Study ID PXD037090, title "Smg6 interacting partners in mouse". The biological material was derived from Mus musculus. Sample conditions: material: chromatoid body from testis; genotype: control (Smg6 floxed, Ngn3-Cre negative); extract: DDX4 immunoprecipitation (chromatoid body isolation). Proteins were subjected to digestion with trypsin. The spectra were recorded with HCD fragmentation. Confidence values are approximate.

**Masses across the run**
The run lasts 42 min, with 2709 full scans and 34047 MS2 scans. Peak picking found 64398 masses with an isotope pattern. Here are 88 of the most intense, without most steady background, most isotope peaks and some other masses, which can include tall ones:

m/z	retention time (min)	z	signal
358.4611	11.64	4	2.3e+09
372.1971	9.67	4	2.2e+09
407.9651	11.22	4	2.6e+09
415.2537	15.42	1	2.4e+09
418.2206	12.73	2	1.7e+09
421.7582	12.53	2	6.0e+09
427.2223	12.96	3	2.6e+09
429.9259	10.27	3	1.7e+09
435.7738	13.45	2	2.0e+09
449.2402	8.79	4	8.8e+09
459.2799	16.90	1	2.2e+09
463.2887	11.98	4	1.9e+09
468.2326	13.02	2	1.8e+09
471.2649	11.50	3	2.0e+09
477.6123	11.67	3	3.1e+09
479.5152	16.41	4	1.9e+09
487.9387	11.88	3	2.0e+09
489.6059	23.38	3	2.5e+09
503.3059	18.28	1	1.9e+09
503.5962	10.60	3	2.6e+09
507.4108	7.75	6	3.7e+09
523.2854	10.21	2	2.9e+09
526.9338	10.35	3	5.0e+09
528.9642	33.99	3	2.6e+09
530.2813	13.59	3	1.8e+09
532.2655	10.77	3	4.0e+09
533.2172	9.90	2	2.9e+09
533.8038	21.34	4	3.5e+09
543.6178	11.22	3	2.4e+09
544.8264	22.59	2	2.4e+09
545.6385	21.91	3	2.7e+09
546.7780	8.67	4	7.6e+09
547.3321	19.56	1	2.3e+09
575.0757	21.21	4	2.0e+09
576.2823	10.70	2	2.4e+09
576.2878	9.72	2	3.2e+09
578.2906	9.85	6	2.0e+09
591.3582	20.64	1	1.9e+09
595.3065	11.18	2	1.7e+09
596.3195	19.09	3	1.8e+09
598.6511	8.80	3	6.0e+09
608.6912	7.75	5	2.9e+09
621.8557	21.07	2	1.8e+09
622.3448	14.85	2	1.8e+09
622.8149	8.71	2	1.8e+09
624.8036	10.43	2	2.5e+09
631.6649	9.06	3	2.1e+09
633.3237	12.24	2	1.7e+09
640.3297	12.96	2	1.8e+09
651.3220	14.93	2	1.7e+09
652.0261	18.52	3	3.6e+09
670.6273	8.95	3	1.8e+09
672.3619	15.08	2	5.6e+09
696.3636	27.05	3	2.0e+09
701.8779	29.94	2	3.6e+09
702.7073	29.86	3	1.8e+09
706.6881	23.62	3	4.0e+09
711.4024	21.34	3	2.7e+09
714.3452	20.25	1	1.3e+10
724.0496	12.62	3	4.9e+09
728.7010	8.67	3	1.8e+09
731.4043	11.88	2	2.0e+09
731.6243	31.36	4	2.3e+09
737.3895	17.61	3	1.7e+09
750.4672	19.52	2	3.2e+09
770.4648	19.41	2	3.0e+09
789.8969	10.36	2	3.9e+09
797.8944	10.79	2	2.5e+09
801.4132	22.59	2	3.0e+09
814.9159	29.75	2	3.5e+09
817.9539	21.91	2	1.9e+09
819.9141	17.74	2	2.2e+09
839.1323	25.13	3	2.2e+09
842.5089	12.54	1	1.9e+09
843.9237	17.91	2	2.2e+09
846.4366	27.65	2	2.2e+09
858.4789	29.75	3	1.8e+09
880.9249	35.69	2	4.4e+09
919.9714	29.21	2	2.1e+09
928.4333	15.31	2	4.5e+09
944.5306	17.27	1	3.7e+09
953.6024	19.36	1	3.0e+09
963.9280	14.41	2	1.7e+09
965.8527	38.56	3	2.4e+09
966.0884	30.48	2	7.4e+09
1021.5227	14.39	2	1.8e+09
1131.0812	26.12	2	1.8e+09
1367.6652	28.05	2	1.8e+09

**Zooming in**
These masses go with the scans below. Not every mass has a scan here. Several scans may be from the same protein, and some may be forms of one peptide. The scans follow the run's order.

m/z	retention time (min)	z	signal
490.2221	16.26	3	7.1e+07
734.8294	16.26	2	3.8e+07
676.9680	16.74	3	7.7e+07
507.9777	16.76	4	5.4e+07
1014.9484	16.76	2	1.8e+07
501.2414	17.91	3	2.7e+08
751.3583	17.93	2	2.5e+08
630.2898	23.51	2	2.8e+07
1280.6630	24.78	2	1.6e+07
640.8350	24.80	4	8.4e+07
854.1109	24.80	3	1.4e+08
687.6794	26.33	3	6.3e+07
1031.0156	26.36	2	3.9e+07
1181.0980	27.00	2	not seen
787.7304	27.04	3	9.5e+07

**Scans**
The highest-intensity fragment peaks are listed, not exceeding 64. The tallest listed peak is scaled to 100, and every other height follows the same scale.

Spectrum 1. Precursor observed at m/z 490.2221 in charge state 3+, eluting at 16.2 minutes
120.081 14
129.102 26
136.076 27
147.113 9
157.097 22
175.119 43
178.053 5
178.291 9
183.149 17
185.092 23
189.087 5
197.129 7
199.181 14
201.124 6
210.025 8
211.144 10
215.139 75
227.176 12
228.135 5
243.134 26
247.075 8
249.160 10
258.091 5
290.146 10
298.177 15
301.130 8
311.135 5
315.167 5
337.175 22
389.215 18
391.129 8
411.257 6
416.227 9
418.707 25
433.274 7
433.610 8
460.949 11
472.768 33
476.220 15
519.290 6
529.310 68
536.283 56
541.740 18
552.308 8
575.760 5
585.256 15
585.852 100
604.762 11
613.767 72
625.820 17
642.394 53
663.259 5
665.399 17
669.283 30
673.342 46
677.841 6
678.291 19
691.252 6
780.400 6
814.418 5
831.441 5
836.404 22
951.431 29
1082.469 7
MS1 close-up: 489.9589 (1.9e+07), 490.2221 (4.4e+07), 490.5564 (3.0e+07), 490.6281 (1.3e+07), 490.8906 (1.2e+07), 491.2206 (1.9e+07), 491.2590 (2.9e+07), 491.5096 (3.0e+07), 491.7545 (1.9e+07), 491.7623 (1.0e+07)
Sequence: LEGSMDYHFVDR [confident, 99%]
Peak annotations:
120.081: Imm-F
136.076: Imm-Y
175.119: y1
215.139: a2
243.134: b2
247.075: int. MD
290.146: y2
301.130: int. YH
337.175: y5^2
389.215: y3
391.129: int. GSMD
418.707: y6^2
476.220: y7^2
536.283: y4
541.740: y8^2
585.256: y9^2
604.762: y10-18^2
613.767: y10^2
669.283: y11-18^2
673.342: y5
678.291: y11^2
836.404: y6
951.431: y7
1082.469: y8

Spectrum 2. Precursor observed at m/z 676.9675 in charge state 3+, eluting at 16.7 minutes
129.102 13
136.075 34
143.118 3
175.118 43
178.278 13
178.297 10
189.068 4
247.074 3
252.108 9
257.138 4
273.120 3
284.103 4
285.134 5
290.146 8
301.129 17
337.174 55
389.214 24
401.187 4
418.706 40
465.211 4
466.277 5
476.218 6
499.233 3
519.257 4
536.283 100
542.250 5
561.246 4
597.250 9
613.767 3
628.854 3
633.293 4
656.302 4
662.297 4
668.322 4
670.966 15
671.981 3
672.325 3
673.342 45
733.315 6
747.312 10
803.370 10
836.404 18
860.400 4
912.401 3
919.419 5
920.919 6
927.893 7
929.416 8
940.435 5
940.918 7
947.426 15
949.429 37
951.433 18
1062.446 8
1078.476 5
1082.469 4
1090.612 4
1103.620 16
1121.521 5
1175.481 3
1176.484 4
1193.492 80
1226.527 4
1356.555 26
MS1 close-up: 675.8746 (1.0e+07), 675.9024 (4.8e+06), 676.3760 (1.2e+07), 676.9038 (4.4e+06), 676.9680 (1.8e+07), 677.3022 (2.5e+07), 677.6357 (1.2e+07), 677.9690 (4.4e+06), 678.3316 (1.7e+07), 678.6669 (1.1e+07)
Compared with scan 1, this peptide measures about 560.24 Da heavier. The peaks in common include scan 1's y5, y5^2, y6, y6^2, y7, y7^2, y8 and y10^2. Shifted by that mass: that scan's b2 to 803.370 (b7 here).
Sequence: MGSERLEGSMDYHFVDR [confident, 99%]
Peak annotations:
136.075: Imm-Y
175.118: y1
189.068: b2
247.074: int. MD
257.138: int. HF-28
273.120: y2-17
285.134: int. HF
290.146: y2
301.129: int. YH
337.174: y5^2
389.214: y3
418.706: y6^2
465.211: b9-18^2
476.218: y7^2
499.233: int. HFVD
519.257: y4-17
536.283: y4
561.246: b5
597.250: b11^2
613.767: y10^2
633.293: y16^3
670.966: precursor-18^3
673.342: y5
747.312: b13^2
803.370: b7
836.404: y6
860.400: b8
912.401: y15-17^2
920.919: y15^2
927.893: b16^2
929.416: b9-18
940.918: y16-17^2
947.426: b9
949.429: y16^2
951.433: y7
1082.469: y8
1175.481: b11-18
1176.484: b11-18 M+1
1193.492: b11
1226.527: y10
1356.555: b12

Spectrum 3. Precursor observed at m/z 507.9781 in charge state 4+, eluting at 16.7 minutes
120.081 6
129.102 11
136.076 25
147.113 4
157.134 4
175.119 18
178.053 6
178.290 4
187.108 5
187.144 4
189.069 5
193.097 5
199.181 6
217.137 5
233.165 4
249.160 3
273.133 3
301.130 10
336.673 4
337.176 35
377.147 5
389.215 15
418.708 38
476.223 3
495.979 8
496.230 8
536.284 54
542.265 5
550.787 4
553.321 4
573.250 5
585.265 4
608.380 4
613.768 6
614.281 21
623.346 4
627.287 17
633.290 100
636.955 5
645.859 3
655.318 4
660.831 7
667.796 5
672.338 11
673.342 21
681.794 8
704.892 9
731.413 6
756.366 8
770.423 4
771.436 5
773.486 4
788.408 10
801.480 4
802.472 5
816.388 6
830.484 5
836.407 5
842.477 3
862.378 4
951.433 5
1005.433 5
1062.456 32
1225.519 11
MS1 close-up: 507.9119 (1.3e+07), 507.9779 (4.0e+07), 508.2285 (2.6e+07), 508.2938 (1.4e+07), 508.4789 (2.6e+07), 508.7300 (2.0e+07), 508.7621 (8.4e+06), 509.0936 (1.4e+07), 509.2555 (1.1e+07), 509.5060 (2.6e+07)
The same neutral mass as scan 2, at another charge and at about the same time. Shared peaks include that scan's y5, y5^2, y6, y6^2, y7, y7^2, y10^2 and y16^3.
Sequence: MGSERLEGSMDYHFVDR [confident, 99%]
Peak annotations:
120.081: Imm-F
136.076: Imm-Y
175.119: y1
189.069: b2
273.133: int. YH-28
301.130: int. YH
337.176: y5^2
389.215: y3
418.708: y6^2
476.223: y7^2
536.284: y4
542.265: y13^3
585.265: y9^2
613.768: y10^2
614.281: y15^3
633.290: y16^3
673.342: y5
836.407: y6
951.433: y7

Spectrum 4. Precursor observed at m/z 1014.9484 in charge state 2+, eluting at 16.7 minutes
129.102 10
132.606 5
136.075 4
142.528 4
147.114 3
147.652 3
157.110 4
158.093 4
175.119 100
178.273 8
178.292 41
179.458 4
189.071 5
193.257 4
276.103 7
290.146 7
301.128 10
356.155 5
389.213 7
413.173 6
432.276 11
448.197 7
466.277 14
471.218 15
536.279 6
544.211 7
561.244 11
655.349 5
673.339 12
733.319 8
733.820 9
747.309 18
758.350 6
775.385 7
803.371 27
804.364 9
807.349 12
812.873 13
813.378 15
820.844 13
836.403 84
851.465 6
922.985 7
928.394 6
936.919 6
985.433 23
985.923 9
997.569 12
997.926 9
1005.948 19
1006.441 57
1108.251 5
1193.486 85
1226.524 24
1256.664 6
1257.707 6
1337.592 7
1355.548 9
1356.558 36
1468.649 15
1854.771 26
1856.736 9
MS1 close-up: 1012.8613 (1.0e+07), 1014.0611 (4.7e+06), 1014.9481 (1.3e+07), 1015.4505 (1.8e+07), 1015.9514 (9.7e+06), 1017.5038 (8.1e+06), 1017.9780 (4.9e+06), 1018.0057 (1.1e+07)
Same neutral mass as scan 3, in a different charge state and at about the same time. Recurring here: scan 3's b2, y1, y3, y4, y5 and y6.
Sequence: MGSERLEGSMDYHFVDR [confident, 99%]
Peak annotations:
136.075: Imm-Y
157.110: y1-18
158.093: y1-17
175.119: y1
189.071: b2
276.103: b3
290.146: y2
301.128: int. YH
389.213: y3
448.197: int. YHF
536.279: y4
544.211: b5-17
561.244: b5
673.339: y5
747.309: b13^2
803.371: b7
804.364: y13-17^2
812.873: y13^2
813.378: y13^2 M+1
820.844: b14^2
836.403: y6
1005.948: precursor-18^2
1006.441: precursor-17^2
1193.486: b11
1226.524: y10
1356.558: b12
1468.649: y12
1854.771: b16

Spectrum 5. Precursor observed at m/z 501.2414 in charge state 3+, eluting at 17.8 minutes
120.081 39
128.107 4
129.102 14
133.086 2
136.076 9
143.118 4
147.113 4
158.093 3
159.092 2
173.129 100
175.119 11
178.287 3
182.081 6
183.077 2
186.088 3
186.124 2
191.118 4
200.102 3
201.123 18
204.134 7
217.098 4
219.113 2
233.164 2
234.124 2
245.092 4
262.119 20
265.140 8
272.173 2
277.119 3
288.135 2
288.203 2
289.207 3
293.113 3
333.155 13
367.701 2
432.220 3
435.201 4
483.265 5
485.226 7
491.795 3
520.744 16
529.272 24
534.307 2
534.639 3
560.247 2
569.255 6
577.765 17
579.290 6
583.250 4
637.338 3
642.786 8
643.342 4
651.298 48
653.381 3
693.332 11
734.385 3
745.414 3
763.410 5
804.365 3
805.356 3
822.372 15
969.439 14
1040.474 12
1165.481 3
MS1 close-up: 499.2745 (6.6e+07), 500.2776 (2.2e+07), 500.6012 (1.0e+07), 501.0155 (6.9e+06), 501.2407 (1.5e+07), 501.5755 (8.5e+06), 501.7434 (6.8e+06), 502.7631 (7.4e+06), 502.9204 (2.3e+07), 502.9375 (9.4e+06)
Sequence: SIFNAFENSC[Carbamidomethyl]KGK [confident, 99%]
Peak annotations:
120.081: Imm-F
129.102: y1-18
147.113: y1
158.093: int. NA-28
173.129: a2
186.088: int. NA
186.124: y2-18
191.118: int. AF-28
201.123: b2
204.134: y2
219.113: int. AF
234.124: int. FN-28
262.119: int. FN
277.119: int. FE
333.155: int. FNA
485.226: y8^2
520.744: y9^2
569.255: y10-17^2
577.765: y10^2
579.290: y5
642.786: y11-17^2
651.298: y11^2
693.332: y6
804.365: y7-18
805.356: y7-17
822.372: y7
969.439: y8
1040.474: y9

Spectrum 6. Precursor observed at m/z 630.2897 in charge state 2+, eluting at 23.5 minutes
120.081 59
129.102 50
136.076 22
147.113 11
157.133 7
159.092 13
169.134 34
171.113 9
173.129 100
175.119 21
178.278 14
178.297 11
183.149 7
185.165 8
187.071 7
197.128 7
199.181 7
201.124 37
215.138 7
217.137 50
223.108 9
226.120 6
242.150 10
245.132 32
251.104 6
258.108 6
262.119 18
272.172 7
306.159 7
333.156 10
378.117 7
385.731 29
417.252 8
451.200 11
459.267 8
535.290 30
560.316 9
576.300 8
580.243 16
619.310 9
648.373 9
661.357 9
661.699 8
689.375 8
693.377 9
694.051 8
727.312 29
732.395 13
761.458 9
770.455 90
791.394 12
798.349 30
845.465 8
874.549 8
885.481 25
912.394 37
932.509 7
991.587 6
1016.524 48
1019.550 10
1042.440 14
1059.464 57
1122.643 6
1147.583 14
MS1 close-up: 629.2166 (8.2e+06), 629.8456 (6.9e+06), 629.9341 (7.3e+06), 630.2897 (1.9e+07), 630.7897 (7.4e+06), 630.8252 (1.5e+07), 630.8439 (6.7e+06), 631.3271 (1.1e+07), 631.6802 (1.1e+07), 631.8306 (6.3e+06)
Relative to scan 5, this peptide measures about 242.14 Da lighter. The peaks in common include scan 5's b2 and y1. Shifted by that mass: that scan's y6 to 451.200 (y4 here), y7 to 580.243 (y5 here), y8 to 727.312 (y6 here), y9 to 798.349 (y7 here).
Sequence: SIFNAFENSCK [confident, 99%]
Peak annotations:
120.081: Imm-F
129.102: y1-18
147.113: y1
173.129: a2
201.124: b2
333.156: int. FNA
451.200: y4
580.243: y5
727.312: y6
798.349: y7
912.394: y8
1042.440: y9-17
1059.464: y9

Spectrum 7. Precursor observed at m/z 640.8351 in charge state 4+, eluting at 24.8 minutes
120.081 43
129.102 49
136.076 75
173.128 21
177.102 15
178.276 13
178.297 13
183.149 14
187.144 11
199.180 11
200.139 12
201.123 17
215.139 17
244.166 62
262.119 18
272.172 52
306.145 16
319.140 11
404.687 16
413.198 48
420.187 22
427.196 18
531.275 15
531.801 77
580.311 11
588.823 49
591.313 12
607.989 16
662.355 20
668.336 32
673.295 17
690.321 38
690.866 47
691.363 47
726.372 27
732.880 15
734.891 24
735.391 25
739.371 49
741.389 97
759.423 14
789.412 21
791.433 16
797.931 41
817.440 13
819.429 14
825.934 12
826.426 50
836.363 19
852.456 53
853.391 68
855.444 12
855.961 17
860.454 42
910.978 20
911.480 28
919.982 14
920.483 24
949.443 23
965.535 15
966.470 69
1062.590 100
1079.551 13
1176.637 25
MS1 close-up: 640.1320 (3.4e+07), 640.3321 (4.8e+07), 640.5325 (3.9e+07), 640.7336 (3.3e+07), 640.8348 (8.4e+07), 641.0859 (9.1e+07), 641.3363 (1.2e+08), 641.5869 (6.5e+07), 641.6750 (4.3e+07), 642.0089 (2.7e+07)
Sequence: AKFDNNYLITGFNPILAHASEPK [confident, 99%]
Peak annotations:
120.081: Imm-F
129.102: y1-18
136.076: Imm-Y
187.144: int. IT-28
200.139: b2
215.139: int. IT
244.166: y2
262.119: int. FN
306.145: int. TGF
319.140: int. GFN
420.187: int. TGFN
427.196: b7^2
531.275: y5
531.801: y10^2
580.311: y11-17^2
588.823: y11^2
662.355: y12^2
668.336: y6
673.295: b6-17
690.321: b6
690.866: y13^2
691.363: y13^2 M+1
732.880: y14-17^2
739.371: y7
741.389: y14^2
789.412: y15-17^2
797.931: y15^2
836.363: b7-17
852.456: y8
853.391: b7
911.480: b16^2
949.443: b8-17
965.535: y9
966.470: b8
1062.590: y10
1079.551: b9
1176.637: y11

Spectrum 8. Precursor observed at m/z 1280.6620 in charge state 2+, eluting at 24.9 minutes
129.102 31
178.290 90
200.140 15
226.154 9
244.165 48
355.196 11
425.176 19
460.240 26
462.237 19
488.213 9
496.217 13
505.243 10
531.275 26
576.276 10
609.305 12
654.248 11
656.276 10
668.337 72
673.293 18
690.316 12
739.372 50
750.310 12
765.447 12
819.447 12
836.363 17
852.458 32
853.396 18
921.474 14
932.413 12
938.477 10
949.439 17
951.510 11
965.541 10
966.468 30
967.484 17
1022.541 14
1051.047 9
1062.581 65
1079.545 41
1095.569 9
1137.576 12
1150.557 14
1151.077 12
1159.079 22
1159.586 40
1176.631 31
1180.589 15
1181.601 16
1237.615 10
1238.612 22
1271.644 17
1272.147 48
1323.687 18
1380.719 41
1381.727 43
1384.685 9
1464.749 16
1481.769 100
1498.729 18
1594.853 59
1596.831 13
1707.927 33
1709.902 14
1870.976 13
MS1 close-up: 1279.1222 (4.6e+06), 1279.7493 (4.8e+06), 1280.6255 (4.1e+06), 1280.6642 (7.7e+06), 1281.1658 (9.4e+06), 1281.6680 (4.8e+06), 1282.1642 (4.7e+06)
The same neutral mass as scan 7, at another charge and at about the same time. Recurring here: that scan's y2, y5, y6, y7, y8, y9, y10 and y11.
Sequence: AKFDNNYLITGFNPILAHASEPK [confident, 99%]
Peak annotations:
129.102: y1-18
200.140: b2
226.154: y2-18
244.165: y2
355.196: y3-18
425.176: int. HASE
460.240: y4
462.237: b4
531.275: y5
576.276: b5
668.337: y6
673.293: b6-17
690.316: b6
739.372: y7
836.363: b7-17
852.458: y8
853.396: b7
938.477: b17-17^2
949.439: b8-17
965.541: y9
966.468: b8
1051.047: b19^2
1062.581: y10
1079.545: b9
1150.557: b21-17^2
1159.079: b21^2
1159.586: b21^2 M+1
1176.631: y11
1180.589: b10
1181.601: b10 M+1
1237.615: b11
1271.644: precursor-18^2
1272.147: precursor-17^2
1323.687: y12
1380.719: y13
1381.727: y13 M+1
1384.685: b12
1464.749: y14-17
1481.769: y14
1498.729: b13
1594.853: y15
1707.927: y16
1870.976: y17

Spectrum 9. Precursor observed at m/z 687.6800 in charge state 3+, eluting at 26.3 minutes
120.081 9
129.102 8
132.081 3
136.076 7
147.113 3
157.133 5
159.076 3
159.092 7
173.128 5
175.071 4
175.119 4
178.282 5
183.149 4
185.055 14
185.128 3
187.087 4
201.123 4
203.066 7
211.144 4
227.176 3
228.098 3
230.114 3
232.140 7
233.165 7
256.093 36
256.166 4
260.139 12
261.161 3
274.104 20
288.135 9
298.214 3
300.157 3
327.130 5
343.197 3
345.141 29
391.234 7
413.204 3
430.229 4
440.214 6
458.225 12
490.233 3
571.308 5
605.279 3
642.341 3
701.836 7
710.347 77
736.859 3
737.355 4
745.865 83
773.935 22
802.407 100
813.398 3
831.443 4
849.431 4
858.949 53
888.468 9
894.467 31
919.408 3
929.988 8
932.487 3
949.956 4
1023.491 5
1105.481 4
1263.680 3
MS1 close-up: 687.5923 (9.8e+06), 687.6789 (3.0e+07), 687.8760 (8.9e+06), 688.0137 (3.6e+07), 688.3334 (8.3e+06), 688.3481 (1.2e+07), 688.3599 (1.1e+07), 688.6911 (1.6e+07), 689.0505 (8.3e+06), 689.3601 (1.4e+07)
Sequence: DSAALLAPLFSEEEAREGR [confident, 99%]
Peak annotations:
120.081: Imm-F
157.133: int. AL-28
159.076: int. SA
175.071: a2
175.119: y1
183.149: int. PL-28
185.055: b2-18
185.128: int. AL
203.066: b2
211.144: int. PL
227.176: int. LL
230.114: int. SAA
232.140: y2
233.165: int. LF-28
256.093: b3-18
256.166: int. AAL
261.161: int. LF
274.104: b3
298.214: int. ALL
327.130: b4-18
343.197: int. SAAL
345.141: b4
430.229: a5
440.214: b5-18
458.225: b5
571.308: b6
605.279: y10^2
642.341: b7
701.836: y12-17^2
710.347: y12^2
736.859: y13-18^2
737.355: y13-17^2
745.865: y13^2
802.407: y14^2
858.949: y15^2
894.467: y16^2
929.988: y17^2

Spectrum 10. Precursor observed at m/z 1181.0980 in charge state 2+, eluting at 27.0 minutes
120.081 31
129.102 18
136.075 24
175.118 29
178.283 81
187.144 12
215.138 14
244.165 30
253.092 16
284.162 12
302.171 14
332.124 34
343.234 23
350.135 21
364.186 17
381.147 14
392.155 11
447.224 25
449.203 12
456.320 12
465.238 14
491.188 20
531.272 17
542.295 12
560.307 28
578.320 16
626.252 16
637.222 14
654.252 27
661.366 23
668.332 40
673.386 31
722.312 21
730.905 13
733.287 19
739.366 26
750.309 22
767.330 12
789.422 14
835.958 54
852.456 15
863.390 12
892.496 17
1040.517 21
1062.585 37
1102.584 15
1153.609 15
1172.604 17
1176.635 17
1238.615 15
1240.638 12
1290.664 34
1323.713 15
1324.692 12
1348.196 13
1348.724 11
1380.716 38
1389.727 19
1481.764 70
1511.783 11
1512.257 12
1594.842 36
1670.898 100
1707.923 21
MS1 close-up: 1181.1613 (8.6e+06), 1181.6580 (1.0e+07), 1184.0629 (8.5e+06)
Compared with scan 8, the neutral mass is about 199.13 Da lighter. The peaks in common include scan 8's y8, y10, y11, y12, y13, y14, y15 and y16. Shifted by that mass: that scan's b6 to 491.188 (b4 here), b8 to 767.330 (b6 here).
Sequence: FDNNYLITGFNPILAHASEPK [confident, 99%]
Peak annotations:
120.081: Imm-F
129.102: y1-18
136.075: Imm-Y
244.165: y2
392.155: int. NNY
491.188: b4
531.272: y5
626.252: a5
637.222: b5-17
654.252: b5
668.332: y6
739.366: y7
750.309: b6-17
767.330: b6
789.422: y15-17^2
852.456: y8
863.390: b7-17
1062.585: y10
1176.635: y11
1323.713: y12
1380.716: y13
1481.764: y14
1594.842: y15
1707.923: y16
Likely co-fragmented peptide: TLSYLLPAIVHINHQPFLER (2+, m/z 1181.16): y1 175.118, b2 215.138, b3 302.171, y5 661.366, y8 1040.517, y9 1153.609, y10 1290.664, y11 1389.727, y14 1670.898

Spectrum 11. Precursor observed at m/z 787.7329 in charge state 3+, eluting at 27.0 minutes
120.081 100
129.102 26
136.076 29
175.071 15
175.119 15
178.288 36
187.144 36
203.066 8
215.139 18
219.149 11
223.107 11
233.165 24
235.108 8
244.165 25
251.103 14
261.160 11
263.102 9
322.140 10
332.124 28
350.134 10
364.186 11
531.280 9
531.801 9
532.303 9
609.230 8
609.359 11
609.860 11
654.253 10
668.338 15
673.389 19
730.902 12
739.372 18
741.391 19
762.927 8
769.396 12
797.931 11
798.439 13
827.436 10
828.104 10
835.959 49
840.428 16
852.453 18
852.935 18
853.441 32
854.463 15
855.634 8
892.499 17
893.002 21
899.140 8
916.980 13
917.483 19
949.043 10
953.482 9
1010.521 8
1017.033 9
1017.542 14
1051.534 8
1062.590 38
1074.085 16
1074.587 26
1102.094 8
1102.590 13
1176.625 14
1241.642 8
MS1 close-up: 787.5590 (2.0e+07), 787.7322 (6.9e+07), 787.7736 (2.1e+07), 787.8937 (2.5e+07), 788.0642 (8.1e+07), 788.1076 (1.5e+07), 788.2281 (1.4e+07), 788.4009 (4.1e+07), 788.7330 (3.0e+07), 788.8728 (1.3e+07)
Same neutral mass as scan 10, in a different charge state and at about the same time. The peaks in common include scan 10's b5, y2, y5, y6, y7, y8, y10 and y11.
Sequence: FDNNYLITGFNPILAHASEPK [confident, 99%]
Peak annotations:
120.081: Imm-F
129.102: y1-18
136.076: Imm-Y
235.108: a2
244.165: y2
263.102: b2
531.280: y5
531.801: y10^2
532.303: y10^2 M+1
654.253: b5
668.338: y6
739.372: y7
741.391: y14^2
797.931: y15^2
798.439: y15^2 M+1
852.453: y8
854.463: y16^2
1062.590: y10
1176.625: y11

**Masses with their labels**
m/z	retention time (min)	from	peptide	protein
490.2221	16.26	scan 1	LEGSMDYHFVDR	Tdrd6
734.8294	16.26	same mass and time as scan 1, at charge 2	LEGSMDYHFVDR	Tdrd6
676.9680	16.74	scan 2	MGSERLEGSMDYHFVDR	Tdrd6
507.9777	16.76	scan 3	MGSERLEGSMDYHFVDR	Tdrd6
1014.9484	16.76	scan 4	MGSERLEGSMDYHFVDR	Tdrd6
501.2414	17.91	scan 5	SIFNAFENSC[Carbamidomethyl]KGK	Tdrd6
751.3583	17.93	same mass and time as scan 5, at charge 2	SIFNAFENSC[Carbamidomethyl]KGK	Tdrd6
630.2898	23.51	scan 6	SIFNAFENSCK	Tdrd6
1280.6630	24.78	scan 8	AKFDNNYLITGFNPILAHASEPK	Tdrd6
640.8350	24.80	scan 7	AKFDNNYLITGFNPILAHASEPK	Tdrd6
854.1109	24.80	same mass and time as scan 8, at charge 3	AKFDNNYLITGFNPILAHASEPK	Tdrd6
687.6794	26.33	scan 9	DSAALLAPLFSEEEAREGR	Tdrd6
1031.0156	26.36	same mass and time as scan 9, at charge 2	DSAALLAPLFSEEEAREGR	Tdrd6
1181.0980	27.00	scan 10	FDNNYLITGFNPILAHASEPK	Tdrd6
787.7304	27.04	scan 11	FDNNYLITGFNPILAHASEPK	Tdrd6

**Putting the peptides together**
- Scans 1, 2, 3, 4, 5, 6, 7, 8, 9, 10 and 11: 7 peptides of Tudor domain-containing protein 6 (Tdrd6, P61407). These scans cover residues 1777-1829 and 1991-2009 of its 2134 residues.